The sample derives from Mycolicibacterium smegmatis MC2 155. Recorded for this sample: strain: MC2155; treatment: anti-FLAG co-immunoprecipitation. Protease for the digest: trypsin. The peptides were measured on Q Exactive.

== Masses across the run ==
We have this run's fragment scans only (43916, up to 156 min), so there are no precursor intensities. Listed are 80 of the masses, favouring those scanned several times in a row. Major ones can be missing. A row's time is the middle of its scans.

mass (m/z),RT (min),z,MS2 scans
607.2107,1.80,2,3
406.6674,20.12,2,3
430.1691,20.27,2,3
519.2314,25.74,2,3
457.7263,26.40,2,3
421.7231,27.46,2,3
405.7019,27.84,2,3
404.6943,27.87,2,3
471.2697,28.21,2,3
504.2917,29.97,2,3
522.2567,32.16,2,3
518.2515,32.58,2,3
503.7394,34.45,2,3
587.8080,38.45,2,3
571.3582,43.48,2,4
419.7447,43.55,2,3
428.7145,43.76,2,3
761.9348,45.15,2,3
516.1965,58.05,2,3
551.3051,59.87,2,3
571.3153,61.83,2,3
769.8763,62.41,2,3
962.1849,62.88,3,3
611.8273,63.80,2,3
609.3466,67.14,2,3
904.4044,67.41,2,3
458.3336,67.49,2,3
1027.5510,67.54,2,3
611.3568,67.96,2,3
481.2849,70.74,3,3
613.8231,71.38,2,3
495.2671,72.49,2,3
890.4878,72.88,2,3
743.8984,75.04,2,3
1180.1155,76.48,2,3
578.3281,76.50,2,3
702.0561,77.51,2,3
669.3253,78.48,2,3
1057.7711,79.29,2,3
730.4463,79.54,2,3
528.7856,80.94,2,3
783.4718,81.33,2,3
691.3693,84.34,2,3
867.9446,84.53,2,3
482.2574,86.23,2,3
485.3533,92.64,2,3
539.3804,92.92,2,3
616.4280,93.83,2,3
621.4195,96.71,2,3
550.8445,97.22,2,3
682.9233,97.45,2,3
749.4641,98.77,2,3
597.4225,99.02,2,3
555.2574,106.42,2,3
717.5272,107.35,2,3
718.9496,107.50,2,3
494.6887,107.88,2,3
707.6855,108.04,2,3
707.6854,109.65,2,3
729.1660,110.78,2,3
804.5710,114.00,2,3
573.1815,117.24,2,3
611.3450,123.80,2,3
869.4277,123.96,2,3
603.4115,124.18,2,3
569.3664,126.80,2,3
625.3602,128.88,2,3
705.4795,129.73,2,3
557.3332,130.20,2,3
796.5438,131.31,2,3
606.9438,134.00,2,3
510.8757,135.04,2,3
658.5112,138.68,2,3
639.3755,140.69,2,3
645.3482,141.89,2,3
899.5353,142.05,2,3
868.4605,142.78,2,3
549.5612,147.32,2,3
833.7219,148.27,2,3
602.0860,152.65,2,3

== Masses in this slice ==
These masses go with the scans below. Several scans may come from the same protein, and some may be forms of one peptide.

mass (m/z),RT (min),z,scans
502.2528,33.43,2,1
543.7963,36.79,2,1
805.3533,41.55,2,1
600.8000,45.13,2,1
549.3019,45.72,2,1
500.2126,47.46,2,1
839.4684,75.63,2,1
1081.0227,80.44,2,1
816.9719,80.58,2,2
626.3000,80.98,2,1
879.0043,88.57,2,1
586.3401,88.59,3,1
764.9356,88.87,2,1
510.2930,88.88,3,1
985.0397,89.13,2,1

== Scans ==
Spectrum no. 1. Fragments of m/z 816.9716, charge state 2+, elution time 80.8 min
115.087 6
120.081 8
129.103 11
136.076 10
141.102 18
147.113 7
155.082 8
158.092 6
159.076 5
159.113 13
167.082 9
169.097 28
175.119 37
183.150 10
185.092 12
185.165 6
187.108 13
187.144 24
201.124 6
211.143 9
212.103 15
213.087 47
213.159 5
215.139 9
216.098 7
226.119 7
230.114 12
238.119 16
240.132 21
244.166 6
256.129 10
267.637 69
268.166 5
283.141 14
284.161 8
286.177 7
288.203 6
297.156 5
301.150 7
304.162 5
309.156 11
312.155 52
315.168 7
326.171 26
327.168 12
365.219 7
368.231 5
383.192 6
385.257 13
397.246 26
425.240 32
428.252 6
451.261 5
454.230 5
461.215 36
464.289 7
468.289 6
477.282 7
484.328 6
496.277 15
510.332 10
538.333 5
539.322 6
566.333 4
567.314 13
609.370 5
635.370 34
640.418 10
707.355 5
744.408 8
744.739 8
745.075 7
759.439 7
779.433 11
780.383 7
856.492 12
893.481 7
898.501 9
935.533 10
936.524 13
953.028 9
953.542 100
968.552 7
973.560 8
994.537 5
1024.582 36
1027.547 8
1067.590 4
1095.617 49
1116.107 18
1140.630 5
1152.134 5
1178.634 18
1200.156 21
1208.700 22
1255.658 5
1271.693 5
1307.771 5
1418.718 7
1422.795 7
Suggested sequence: IPDVIAAPPGIVTVDR
Confidence: almost certain
Source protein: Uncharacterized protein (MSMEI_3231, I7GAY8)
Assigned peaks:
y1-NH3 158.092
y1 175.119
a2 183.150
b2 211.143
internal PGI 268.166
internal PDV 312.155
b3 326.171
internal PPGI 365.219
a4 397.246
b4 425.240
internal PPGIV 464.289
internal PDVIA 496.277
internal PDVIAA 567.314
y7 759.439
y8 856.492
y9-H2O 935.533
y9-NH3 936.524
y9 953.542
y10 1024.582
y11 1095.617
y12 1208.700
y13 1307.771
y14 1422.795

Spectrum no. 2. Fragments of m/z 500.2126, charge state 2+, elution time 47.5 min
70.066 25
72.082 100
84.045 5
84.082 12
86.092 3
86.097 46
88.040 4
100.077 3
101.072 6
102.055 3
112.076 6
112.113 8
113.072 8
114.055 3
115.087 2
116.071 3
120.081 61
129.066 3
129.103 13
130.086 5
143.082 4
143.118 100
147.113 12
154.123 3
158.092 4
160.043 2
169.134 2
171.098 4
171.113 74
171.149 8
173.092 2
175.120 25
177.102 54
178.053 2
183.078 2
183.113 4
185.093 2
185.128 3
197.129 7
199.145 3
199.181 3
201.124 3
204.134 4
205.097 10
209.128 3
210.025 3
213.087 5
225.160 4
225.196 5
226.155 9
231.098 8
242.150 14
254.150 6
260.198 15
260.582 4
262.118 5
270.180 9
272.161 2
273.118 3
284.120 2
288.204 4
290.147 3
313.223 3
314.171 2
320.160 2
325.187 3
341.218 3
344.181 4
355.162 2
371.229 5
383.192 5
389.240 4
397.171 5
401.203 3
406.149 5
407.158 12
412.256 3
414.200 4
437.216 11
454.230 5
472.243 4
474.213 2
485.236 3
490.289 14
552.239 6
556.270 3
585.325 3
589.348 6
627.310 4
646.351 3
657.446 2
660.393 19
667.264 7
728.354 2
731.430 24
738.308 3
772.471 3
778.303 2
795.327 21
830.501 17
Suggested sequence: GFGADDFDR
Confidence: almost certain
Source protein: Serine hydroxymethyltransferase (glyA, A0R2V7)
Assigned peaks:
imm. D 88.040
imm. F 120.081
y1-NH3 158.092
y1 175.120
a2 177.102
b2 205.097
b3 262.118
y2-NH3 273.118
y2 290.147
y3 437.216
y4 552.239
y5 667.264
y6 738.308
y7-NH3 778.303
y7 795.327

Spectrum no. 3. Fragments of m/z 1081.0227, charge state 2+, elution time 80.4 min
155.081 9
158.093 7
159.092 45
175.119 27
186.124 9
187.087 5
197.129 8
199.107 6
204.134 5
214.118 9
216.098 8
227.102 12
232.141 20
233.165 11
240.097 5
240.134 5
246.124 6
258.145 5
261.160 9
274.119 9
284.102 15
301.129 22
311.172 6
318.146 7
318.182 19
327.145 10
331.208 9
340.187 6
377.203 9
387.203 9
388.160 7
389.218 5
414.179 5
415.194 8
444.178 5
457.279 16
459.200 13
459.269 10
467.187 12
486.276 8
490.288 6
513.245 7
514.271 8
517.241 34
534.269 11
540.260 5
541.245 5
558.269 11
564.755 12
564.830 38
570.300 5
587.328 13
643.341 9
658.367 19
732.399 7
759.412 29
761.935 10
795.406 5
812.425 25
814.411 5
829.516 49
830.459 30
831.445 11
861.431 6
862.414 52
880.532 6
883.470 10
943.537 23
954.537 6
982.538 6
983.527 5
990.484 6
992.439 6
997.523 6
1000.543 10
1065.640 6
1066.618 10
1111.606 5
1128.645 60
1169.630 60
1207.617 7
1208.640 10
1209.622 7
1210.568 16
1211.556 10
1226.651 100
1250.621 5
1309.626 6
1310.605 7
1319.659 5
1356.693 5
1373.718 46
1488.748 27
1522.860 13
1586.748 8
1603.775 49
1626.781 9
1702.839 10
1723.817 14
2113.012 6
Suggested sequence: ASWNVDDFGPELATAQQVGR
Confidence: almost certain
Source protein: Uncharacterized protein (MSMEI_3231, I7GAY8)
Assigned peaks:
internal GP 155.081
y1-NH3 158.093
imm. W 159.092
y1 175.119
internal NV-CO 186.124
internal PE-CO 199.107
internal NV 214.118
internal PE 227.102
y2 232.141
internal SW-CO 246.124
internal SW 274.119
internal WN 301.129
b3-H2O 327.145
y3 331.208
internal PEL 340.187
internal SWN 388.160
b4 459.200
y4 459.269
b5-H2O 540.260
b5-NH3 541.245
b5 558.269
y5-NH3 570.300
y5 587.328
y6 658.367
y7 759.412
y9 943.537
y11 1169.630
y12-H2O 1208.640
y12-NH3 1209.622
y12 1226.651
y13-NH3 1356.693
y13 1373.718
y14 1488.748
y15-NH3 1586.748
y15 1603.775
y16 1702.839

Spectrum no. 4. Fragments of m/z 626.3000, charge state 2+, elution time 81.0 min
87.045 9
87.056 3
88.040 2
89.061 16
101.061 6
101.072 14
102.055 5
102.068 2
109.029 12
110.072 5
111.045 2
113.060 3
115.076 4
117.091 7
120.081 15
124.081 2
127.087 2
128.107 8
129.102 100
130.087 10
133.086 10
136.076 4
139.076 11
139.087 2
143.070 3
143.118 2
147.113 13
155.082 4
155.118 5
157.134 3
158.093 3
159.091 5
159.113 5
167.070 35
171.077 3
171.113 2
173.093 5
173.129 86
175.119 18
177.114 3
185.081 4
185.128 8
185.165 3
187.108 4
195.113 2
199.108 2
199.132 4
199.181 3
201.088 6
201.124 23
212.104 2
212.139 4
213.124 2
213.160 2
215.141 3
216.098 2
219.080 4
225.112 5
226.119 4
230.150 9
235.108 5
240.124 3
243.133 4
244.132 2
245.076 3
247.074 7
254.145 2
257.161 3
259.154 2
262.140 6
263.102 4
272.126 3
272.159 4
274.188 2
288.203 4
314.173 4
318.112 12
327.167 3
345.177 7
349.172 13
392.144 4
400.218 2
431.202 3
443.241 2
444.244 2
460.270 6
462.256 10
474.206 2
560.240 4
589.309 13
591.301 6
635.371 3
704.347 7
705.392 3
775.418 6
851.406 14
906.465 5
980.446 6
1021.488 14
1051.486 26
Suggested sequence: TVAEFDEWVR
Confidence: highly likely
Source protein: Uncharacterized protein (MSMEI_3231, I7GAY8)
Assigned peaks:
imm. D 88.040
imm. E 102.055
imm. F 120.081
y1-NH3 158.093
imm. W 159.091
a2 173.129
y1 175.119
b2 201.124
y2-NH3 257.161
b3 272.159
y2 274.188
internal EFD 392.144
y3-NH3 443.241
y3 460.270
y4 589.309
y6 851.406
y7 980.446
y8 1051.486
Apparently also in the isolation window: TKDMALELSDK (2+, m/z 625.82): y1 147.113, b2 230.150, y2 262.140, b3 345.177, y3 349.172, y4 462.256, y5 591.301, y7 775.418, y8 906.465, y9 1021.488

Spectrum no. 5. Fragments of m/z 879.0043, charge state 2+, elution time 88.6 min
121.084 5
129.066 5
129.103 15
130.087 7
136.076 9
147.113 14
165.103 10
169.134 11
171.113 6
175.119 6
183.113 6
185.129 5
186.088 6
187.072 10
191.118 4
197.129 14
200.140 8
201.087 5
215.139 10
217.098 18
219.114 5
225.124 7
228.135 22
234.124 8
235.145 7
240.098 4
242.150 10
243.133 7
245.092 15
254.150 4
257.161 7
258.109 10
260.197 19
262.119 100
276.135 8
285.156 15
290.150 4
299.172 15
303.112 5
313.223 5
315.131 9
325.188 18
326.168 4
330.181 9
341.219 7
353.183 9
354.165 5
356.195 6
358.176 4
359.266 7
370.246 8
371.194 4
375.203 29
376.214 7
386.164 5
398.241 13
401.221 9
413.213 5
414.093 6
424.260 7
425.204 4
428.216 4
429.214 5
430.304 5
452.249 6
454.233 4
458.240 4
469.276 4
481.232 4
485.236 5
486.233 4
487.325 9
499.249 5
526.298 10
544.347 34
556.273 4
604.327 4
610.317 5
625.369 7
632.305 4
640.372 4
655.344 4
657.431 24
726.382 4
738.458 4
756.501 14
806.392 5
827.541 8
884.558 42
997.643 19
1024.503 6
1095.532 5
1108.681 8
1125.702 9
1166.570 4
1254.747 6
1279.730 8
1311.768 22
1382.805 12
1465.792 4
Suggested sequence: FNLAGEQLGAVIGGAVLK
Confidence: almost certain
Source protein: 3-ketoacyl-CoA thiolase (MSMEG_0373, A0QPE8)
Assigned peaks:
internal AG 129.066
y1-H2O 129.103
y1-NH3 130.087
y1 147.113
internal LG 171.113
internal LA 185.129
internal GGA 186.088
internal GE 187.072
internal NL-CO 200.140
internal NL 228.135
a2 234.124
internal EQ-H2O 240.098
internal QL 242.150
b2-NH3 245.092
internal EQ 258.109
y2 260.197
b2 262.119
internal GGAV 285.156
internal NLA 299.172
internal GEQ 315.131
internal LGAV 341.219
internal EQL-H2O 353.183
internal NLAG 356.195
b3-NH3 358.176
y3 359.266
internal EQL 371.194
b3 375.203
internal GEQL 428.216
b4-NH3 429.214
y4 430.304
b5-NH3 486.233
y5 487.325
y6 544.347
b6 632.305
y7 657.431
y8 756.501
y9 827.541
y10 884.558
y11 997.643
y12-NH3 1108.681
y12 1125.702
y13 1254.747
y14 1311.768
y15 1382.805
Apparently also in the isolation window: ELEAFAAFASDLDAASK (2+, m/z 878.43): b2 243.133, y8 806.392, y10 1024.503, y11 1095.532, y12 1166.570

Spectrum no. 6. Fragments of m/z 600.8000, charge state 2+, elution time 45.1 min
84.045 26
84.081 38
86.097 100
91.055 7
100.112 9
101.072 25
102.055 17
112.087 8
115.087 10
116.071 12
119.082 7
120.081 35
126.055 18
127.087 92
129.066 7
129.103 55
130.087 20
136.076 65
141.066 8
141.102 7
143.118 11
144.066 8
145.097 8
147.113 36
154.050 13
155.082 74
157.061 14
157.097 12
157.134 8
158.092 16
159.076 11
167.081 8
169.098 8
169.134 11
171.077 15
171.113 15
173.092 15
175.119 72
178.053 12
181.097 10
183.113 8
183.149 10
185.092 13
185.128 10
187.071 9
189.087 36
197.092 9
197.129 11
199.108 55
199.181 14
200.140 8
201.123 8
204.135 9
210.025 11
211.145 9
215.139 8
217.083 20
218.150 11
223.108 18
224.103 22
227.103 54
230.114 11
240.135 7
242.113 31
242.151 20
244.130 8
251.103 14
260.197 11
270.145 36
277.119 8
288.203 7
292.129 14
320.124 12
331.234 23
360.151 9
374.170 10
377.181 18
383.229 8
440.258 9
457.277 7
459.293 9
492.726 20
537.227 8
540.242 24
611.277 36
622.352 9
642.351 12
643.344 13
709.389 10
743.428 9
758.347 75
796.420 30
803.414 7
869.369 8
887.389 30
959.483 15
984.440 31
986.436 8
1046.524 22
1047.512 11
Suggested sequence: GPSYSSYQALK
Confidence: almost certain
Source protein: VWA containing CoxE-like protein (MSMEI_4470, I7GDS4)
Assigned peaks:
imm. Q-NH3 84.045
imm. K-NH3 84.081
imm. L/I 86.097
imm. Q 101.072
a2 127.087
y1-H2O 129.103
y1-NH3 130.087
imm. Y 136.076
y1 147.113
b2 155.082
b3-H2O 224.103
b3 242.113
y2 260.197
y3 331.234
y4 459.293
y5 622.352
y6 709.389
y7 796.420
y8 959.483
y9 1046.524
Apparently also in the isolation window: SEPEFAYSDR (2+, m/z 600.76): y1 175.119, b2 217.083, y4 540.242, y5 611.277, y6 758.347, y7 887.389, y8 984.440

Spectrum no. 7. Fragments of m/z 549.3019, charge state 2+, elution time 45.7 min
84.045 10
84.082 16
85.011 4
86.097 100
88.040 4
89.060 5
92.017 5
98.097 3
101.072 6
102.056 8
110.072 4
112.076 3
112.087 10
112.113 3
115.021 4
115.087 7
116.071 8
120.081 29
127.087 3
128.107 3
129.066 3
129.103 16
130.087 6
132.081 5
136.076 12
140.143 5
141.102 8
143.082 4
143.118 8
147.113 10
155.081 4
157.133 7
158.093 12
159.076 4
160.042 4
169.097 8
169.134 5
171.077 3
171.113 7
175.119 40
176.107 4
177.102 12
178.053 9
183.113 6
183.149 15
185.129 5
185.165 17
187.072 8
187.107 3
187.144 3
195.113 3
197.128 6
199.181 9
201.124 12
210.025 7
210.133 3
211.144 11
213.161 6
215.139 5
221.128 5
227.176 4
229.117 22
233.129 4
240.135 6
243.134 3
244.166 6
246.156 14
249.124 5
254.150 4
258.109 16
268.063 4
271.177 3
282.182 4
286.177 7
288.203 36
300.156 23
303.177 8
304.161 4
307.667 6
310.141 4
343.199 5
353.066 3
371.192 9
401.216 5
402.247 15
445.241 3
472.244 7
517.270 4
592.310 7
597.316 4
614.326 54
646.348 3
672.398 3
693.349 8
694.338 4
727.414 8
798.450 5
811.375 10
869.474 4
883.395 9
Suggested sequence: LDAALPAAEAR
Confidence: almost certain
Source protein: Chaperone protein ClpB (clpB, I7G296)
Assigned peaks:
imm. E-H2O 84.045
imm. L/I 86.097
imm. D 88.040
imm. E 102.056
imm. R-NH3 112.087
y1-NH3 158.093
y1 175.119
a2 201.124
b2 229.117
internal PAA 240.135
y2 246.156
internal DAA 258.109
internal ALP 282.182
b3 300.156
y6++ 307.667
a4 343.199
b4 371.192
y5 517.270
y6 614.326
y7 727.414
y8 798.450
y9 869.474

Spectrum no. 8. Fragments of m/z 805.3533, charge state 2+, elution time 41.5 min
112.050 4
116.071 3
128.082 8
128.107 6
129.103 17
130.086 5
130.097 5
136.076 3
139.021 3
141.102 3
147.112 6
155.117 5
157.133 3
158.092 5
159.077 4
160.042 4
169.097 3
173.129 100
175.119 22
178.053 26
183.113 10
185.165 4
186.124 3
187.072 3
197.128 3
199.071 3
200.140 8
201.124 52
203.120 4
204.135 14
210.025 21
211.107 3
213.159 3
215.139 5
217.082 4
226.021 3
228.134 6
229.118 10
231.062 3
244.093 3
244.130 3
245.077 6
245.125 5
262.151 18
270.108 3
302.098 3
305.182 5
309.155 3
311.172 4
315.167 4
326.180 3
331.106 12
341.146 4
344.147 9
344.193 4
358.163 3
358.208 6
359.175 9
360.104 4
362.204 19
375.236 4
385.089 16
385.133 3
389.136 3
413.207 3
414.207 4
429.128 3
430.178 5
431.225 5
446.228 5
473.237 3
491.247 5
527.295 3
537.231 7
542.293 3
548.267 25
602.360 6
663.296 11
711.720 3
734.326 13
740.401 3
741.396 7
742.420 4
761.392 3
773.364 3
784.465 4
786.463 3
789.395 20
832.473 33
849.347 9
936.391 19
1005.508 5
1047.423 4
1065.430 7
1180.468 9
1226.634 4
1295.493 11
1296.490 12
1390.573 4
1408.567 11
Suggested sequence: TVLDDESDADGEGTGK at M+1
Confidence: almost certain
Source protein: VWA containing CoxE-like protein (MSMEI_4470, I7GDS4)
Assigned peaks:
y1-H2O 129.103
y1-NH3 130.086
y1 147.112
internal GT 159.077
a2 173.129
b2-H2O 183.113
internal VL-CO 185.165
y2-H2O 186.124
internal DA 187.072
internal ES-H2O 199.071
b2 201.124
y2 204.135
internal VL 213.159
internal ES 217.082
internal LD 229.118
internal DD 231.062
internal ADG 244.093
internal DE 245.077
internal DAD 302.098
y3 305.182
internal LDD 344.147
y4-H2O 344.193
internal DDE 360.104
y4 362.204
y5-H2O 473.237
y5 491.247
y6 548.267
y7 663.296
y8 734.326
y9 849.347
y10 936.391
y11-H2O 1047.423
y11 1065.430
y12 1180.468
y13 1295.493
y13 M+1 1296.490
y14-H2O 1390.573
y14 1408.567

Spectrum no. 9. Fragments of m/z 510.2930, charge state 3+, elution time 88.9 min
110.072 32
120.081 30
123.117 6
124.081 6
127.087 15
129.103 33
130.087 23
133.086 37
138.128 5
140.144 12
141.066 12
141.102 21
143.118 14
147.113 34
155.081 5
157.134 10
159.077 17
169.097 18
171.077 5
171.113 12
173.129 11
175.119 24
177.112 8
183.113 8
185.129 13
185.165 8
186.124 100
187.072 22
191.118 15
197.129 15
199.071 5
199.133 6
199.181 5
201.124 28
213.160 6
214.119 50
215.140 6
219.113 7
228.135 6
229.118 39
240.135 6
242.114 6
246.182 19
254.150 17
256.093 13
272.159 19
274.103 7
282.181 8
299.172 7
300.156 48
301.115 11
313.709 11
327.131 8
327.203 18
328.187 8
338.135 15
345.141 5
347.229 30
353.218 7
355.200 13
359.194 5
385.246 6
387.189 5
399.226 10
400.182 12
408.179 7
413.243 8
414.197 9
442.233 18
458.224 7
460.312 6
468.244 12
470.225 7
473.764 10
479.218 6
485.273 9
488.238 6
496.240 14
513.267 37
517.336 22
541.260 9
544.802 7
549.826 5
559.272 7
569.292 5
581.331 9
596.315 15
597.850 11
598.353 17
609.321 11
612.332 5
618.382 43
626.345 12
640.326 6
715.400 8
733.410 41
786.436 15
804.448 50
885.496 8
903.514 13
Suggested sequence: NVLDALVADTGLTVK
Confidence: almost certain
Source protein: Uncharacterized protein (MSMEI_3231, I7GAY8)
Assigned peaks:
y1-H2O 129.103
y1-NH3 130.087
y1 147.113
a2 186.124
b2 214.119
y2 246.182
internal TGL-H2O 254.150
internal DTG-H2O 256.093
internal TGL 272.159
internal DTG 274.103
internal LDA 300.156
b3 327.203
internal VLD 328.187
internal ADTG 345.141
y3 347.229
internal VADT 387.189
internal VLDA 399.226
b4 442.233
y4 460.312
a5 485.273
b5-NH3 496.240
b5 513.267
y5 517.336
a6 598.353
b6-NH3 609.321
y6 618.382
b6 626.345
y7-H2O 715.400
y7 733.410
y8-H2O 786.436
y8 804.448
y9 903.514

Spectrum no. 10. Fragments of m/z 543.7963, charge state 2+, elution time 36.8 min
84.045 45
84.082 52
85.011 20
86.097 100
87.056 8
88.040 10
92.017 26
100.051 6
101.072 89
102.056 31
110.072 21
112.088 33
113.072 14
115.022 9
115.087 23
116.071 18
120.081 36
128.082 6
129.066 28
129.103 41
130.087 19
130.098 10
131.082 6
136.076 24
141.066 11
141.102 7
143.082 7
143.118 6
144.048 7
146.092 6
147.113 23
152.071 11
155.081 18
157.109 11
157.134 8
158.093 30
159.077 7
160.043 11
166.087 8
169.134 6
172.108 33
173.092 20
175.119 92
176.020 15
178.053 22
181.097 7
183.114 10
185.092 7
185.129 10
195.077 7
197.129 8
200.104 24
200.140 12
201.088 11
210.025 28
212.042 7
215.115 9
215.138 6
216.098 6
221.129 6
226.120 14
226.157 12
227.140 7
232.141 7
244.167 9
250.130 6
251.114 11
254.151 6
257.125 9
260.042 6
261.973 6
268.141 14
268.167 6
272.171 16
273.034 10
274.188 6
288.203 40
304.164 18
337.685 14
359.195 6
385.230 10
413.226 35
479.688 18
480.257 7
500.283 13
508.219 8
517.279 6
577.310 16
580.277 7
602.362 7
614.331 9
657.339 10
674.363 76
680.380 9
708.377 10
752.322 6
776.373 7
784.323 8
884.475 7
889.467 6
Suggested sequence: GAQRPPTFGR
Confidence: almost certain
Source protein: Uncharacterized protein (MSMEI_3231, I7GAY8)
Assigned peaks:
imm. Q-NH3 84.045
a2 101.072
imm. R-NH3 112.088
imm. F 120.081
b2 129.066
y1-H2O 157.109
y1-NH3 158.093
y1 175.119
y2-NH3 215.115
y2 232.141
b3 257.125
y6++ 337.685
a4 385.230
b4 413.226
y4 480.257
y5 577.310
y6-NH3 657.339
y6 674.363
a7 680.380
b7 708.377

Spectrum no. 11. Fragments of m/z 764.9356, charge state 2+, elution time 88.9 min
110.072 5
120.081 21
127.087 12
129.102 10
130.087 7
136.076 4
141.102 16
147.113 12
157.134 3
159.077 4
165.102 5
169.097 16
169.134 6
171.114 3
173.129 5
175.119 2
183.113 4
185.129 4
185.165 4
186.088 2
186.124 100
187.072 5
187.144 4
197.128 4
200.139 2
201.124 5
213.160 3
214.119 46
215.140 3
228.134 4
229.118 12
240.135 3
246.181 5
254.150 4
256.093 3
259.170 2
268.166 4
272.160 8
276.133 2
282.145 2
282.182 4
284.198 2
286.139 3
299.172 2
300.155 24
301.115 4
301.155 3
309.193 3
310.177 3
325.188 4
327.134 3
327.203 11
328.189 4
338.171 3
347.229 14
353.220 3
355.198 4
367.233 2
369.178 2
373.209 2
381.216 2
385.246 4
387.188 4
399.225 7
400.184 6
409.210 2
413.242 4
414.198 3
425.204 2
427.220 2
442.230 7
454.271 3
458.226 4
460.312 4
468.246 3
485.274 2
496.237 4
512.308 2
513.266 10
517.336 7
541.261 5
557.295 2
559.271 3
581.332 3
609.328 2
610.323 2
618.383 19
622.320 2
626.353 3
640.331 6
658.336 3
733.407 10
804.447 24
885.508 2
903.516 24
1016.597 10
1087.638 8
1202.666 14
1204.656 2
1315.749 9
Same neutral mass as scan 9, at another charge and at about the same time. Recurring here: that scan's y2, y3, y4, y5, y6, y7, y8 and y9.
Suggested sequence: NVLDALVADTGLTVK
Confidence: almost certain
Source protein: Uncharacterized protein (MSMEI_3231, I7GAY8)
Assigned peaks:
y1-H2O 129.102
y1-NH3 130.087
y1 147.113
internal AL-CO 157.134
internal TG 159.077
internal VA 171.114
internal TV-CO 173.129
internal TV-H2O 183.113
internal AL 185.129
internal VL-CO 185.165
a2 186.124
internal DA 187.072
internal LT-CO 187.144
internal LT-H2O 197.128
internal TV 201.124
internal VL 213.160
b2 214.119
internal LT 215.140
internal LD 229.118
y2 246.181
internal TGL-H2O 254.150
internal TGL 272.160
internal ALV 284.198
internal VAD 286.139
internal LDA 300.155
b3-H2O 309.193
b3-NH3 310.177
b3 327.203
internal VLD 328.189
y3 347.229
internal TGLT 373.209
internal VADT 387.188
internal VLDA 399.225
internal LDAL 413.242
b4-NH3 425.204
b4 442.230
y4 460.312
a5 485.274
b5-NH3 496.237
b5 513.266
y5 517.336
b6-NH3 609.328
y6 618.383
b6 626.353
y7 733.407
y8 804.447
y9-H2O 885.508
y9 903.516
y10 1016.597
y11 1087.638
y12 1202.666
y13 1315.749

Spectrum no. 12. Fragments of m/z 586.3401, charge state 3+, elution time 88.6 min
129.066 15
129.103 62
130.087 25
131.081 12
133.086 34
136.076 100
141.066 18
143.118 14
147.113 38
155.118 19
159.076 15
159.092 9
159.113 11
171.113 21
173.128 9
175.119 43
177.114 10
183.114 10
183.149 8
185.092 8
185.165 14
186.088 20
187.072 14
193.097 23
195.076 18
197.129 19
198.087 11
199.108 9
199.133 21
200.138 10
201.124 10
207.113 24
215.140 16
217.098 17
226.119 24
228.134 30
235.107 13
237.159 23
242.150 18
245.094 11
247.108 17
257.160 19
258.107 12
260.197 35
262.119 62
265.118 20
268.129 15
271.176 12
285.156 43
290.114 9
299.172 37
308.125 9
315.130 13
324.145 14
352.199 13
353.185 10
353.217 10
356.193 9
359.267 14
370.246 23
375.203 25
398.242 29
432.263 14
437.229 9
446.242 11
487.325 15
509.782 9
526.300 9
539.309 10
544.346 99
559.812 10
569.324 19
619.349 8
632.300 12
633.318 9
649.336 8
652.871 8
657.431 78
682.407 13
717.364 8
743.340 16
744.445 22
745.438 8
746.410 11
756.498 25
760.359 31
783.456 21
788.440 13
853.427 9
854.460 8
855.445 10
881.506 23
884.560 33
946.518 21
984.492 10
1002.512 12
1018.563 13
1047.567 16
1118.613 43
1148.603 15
The same neutral mass as scan 5, in a different charge state and at about the same time. Shared peaks include that scan's y1, y2, y3, y5, y6, y7, y8 and y10.
Suggested sequence: FNLAGEQLGAVIGGAVLK
Confidence: almost certain
Source protein: 3-ketoacyl-CoA thiolase (MSMEG_0373, A0QPE8)
Assigned peaks:
y1-H2O 129.103
y1-NH3 130.087
y1 147.113
internal GGA 186.088
internal GAV 228.134
internal LAG 242.150
b2-NH3 245.094
internal AGE 258.107
y2 260.197
b2 262.119
internal GGAV 285.156
internal NLA 299.172
internal GEQ 315.130
internal NLAG 356.193
y3 359.267
b3 375.203
b4 446.242
y5 487.325
y6 544.346
b6 632.300
y7 657.431
b7-NH3 743.340
y8 756.498
b7 760.359
b8-H2O 855.445
y10 884.560

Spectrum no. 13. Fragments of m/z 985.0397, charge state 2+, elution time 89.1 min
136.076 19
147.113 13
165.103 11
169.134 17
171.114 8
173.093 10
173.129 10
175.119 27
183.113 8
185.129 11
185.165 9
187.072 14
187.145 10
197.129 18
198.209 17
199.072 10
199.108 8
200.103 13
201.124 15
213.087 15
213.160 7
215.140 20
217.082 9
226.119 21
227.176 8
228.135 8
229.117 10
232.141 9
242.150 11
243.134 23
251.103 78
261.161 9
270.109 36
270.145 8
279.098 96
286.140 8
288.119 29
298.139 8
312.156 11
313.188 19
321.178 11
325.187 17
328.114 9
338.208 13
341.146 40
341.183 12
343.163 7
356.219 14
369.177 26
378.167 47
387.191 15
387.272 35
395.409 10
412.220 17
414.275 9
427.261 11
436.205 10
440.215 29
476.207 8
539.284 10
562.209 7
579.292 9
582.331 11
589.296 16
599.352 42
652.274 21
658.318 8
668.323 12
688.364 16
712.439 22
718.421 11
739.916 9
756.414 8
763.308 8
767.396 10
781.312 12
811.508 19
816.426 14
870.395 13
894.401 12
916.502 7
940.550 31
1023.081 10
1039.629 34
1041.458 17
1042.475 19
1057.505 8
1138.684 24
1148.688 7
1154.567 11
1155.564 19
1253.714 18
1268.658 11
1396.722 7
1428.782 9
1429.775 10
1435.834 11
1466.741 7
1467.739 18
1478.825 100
Suggested sequence: DYVIPQDVVEVIPDVLR
Confidence: almost certain
Source protein: AAA_3 ATPase associated with various cellular activities (MSMEI_3066, I7FDE1)
Assigned peaks:
imm. Y 136.076
y1 175.119
a2 251.103
b2 279.098
internal PDV 312.156
internal PQD 341.146
internal QDV 343.163
b3 378.167
y3 387.272
internal PQDV 440.215
internal PQDVV 539.284
y5-NH3 582.331
y5 599.352
internal PQDVVE 668.323
y6 712.439
y13++ 739.916
y7 811.508
y8 940.550
y10 1138.684
y11 1253.714
y13 1478.825

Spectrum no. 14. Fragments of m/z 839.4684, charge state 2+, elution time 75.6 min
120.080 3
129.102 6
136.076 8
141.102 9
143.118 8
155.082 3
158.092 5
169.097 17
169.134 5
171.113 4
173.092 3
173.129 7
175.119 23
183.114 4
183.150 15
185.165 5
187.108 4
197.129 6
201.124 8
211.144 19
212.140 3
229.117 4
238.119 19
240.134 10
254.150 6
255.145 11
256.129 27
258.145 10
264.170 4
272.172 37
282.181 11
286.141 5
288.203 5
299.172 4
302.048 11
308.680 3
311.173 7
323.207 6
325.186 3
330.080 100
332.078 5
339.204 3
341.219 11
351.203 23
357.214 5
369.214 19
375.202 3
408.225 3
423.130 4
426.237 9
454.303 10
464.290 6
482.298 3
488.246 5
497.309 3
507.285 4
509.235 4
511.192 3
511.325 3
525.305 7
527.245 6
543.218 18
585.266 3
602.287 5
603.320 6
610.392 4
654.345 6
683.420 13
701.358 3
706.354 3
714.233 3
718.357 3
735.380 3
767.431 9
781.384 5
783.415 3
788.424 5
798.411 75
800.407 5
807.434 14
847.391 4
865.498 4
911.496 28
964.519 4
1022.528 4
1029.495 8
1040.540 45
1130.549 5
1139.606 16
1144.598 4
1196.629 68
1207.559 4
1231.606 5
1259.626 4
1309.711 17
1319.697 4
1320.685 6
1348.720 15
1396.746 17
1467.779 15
Suggested sequence: LPASLGVEIPVNSEPR
Confidence: highly likely
Source protein: 3-ketoacyl-CoA thiolase (MSMEG_0373, A0QPE8)
Assigned peaks:
internal PA-CO 141.102
internal LG-CO 143.118
y1-NH3 158.092
internal PA 169.097
internal PV-CO 169.134
internal LG 171.113
internal SL-CO 173.129
y1 175.119
internal SL-H2O 183.114
a2 183.150
internal PV 197.129
internal SL 201.124
b2 211.144
internal VE 229.117
internal PAS-H2O 238.119
internal SLG-H2O 240.134
y2-NH3 255.145
internal PAS 256.129
internal SLG 258.145
b3-H2O 264.170
y2 272.172
b3 282.181
internal GVE 286.141
internal PVN 311.173
a4 341.219
b4-H2O 351.203
internal SLGV 357.214
b4 369.214
internal PASLG 426.237
a5 454.303
b5-H2O 464.290
b5 482.298
y4 488.246
internal PASLGV 525.305
internal PVNSE 527.245
y5-NH3 585.266
y5 602.287
y6 701.358
b8 767.431
y7-NH3 781.384
y7 798.411
y8 911.496
y9-H2O 1022.528
y9 1040.540
y10 1139.606
y11 1196.629
y12 1309.711
y13 1396.746
y14 1467.779

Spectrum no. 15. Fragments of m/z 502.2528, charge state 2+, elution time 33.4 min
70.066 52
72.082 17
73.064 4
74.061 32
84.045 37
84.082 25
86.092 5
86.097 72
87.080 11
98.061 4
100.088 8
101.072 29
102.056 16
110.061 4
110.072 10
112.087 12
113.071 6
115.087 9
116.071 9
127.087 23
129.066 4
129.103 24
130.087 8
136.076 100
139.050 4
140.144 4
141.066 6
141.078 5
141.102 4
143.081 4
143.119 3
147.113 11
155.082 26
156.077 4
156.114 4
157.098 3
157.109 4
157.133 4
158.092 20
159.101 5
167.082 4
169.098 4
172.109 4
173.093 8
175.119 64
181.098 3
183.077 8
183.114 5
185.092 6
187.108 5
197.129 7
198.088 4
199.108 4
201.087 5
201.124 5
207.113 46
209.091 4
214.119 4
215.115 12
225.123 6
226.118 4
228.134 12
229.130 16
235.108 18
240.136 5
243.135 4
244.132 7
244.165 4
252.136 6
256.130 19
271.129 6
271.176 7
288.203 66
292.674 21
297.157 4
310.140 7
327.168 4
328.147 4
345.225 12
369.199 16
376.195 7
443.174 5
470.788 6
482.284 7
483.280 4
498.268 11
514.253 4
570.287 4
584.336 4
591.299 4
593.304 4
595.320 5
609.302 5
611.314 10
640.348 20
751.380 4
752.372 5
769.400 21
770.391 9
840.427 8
Suggested sequence: YAEGTIGHR
Confidence: almost certain
Source protein: Serine hydroxymethyltransferase (glyA, A0R2V7)
Assigned peaks:
imm. T 74.061
imm. E-H2O 84.045
imm. L/I 86.097
imm. E 102.056
imm. H 110.072
imm. R-NH3 112.087
imm. Y 136.076
y1-H2O 157.109
y1-NH3 158.092
y1 175.119
a2 207.113
b2 235.108
y3 369.199
y7-H2O++ 376.195
y4 482.284
y6 640.348
y7-H2O 751.380
y7-NH3 752.372
y7 769.400
y8 840.427

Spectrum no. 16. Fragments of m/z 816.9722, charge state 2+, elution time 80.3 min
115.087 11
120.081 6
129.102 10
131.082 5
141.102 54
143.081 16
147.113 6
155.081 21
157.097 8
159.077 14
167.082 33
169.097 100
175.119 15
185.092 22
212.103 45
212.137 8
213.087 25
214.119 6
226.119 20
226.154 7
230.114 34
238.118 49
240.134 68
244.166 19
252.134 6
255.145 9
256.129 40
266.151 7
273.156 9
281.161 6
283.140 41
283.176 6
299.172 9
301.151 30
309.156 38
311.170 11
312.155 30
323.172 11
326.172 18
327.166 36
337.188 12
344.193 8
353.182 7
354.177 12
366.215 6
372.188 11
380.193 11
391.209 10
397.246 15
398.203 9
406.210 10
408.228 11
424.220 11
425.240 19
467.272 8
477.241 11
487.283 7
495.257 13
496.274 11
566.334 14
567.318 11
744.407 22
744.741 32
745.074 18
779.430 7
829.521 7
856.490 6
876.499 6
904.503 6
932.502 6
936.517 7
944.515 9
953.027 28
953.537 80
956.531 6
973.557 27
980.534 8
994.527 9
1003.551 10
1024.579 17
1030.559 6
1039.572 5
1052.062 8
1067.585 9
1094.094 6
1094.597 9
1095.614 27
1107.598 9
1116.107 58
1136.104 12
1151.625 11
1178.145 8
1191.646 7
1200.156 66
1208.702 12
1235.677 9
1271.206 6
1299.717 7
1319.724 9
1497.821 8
Same precursor as scan 1. Shared peaks include that scan's b3, b4, y1, y8, y9, y10, y11 and y12.
Suggested sequence: IPDVIAAPPGIVTVDR
Confidence: highly likely
Source protein: Uncharacterized protein (MSMEI_3231, I7GAY8)
Assigned peaks:
y1 175.119
b3 326.172
y3-NH3 372.188
a4 397.246
b4 425.240
y8 856.490
y9-NH3 936.517
y9 953.537
y10 1024.579
y11 1095.614
y12 1208.702

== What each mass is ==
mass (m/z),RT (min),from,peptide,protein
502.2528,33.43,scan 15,YAEGTIGHR,glyA
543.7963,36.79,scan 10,GAQRPPTFGR,Uncharacterized protein (I7GAY8)
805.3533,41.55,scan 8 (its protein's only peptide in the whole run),TVLDDESDADGEGTGK at M+1,VWA containing CoxE-like protein (I7GDS4) (rests on one peptide)
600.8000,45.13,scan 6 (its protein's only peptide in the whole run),GPSYSSYQALK,VWA containing CoxE-like protein (I7GDS4) (rests on one peptide)
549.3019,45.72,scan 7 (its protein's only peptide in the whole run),LDAALPAAEAR,clpB (rests on one peptide)
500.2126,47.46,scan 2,GFGADDFDR,glyA
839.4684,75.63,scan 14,LPASLGVEIPVNSEPR,3-ketoacyl-CoA thiolase (A0QPE8)
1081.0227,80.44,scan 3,ASWNVDDFGPELATAQQVGR,Uncharacterized protein (I7GAY8)
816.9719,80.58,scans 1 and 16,IPDVIAAPPGIVTVDR,Uncharacterized protein (I7GAY8)
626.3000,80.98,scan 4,TVAEFDEWVR,Uncharacterized protein (I7GAY8)
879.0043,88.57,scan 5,FNLAGEQLGAVIGGAVLK,3-ketoacyl-CoA thiolase (A0QPE8)
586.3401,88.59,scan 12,FNLAGEQLGAVIGGAVLK,3-ketoacyl-CoA thiolase (A0QPE8)
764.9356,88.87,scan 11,NVLDALVADTGLTVK,Uncharacterized protein (I7GAY8)
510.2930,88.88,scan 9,NVLDALVADTGLTVK,Uncharacterized protein (I7GAY8)
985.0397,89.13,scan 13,DYVIPQDVVEVIPDVLR,AAA_3 ATPase associated with various cellular activities (I7FDE1)

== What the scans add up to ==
- Scans 1, 3, 4, 9, 10, 11 and 16: 5 peptides of Uncharacterized protein (MSMEI_3231, I7GAY8). These scans cover residues 165-219 and 313-328 of its 338 residues.
- Scans 2 and 15: 2 peptides of Serine hydroxymethyltransferase (glyA, A0R2V7). These scans cover residues 82-90 and 431-439 of its 490 residues.
- Scans 5, 12 and 14: 2 peptides of 3-ketoacyl-CoA thiolase (MSMEG_0373, A0QPE8). These scans cover residues 46-63 and 157-172 of its 432 residues.
- Scans 6 and 8: 2 peptides of VWA containing CoxE-like protein (MSMEI_4470, I7GDS4). These scans cover residues 92-107 and 159-169 of its 485 residues.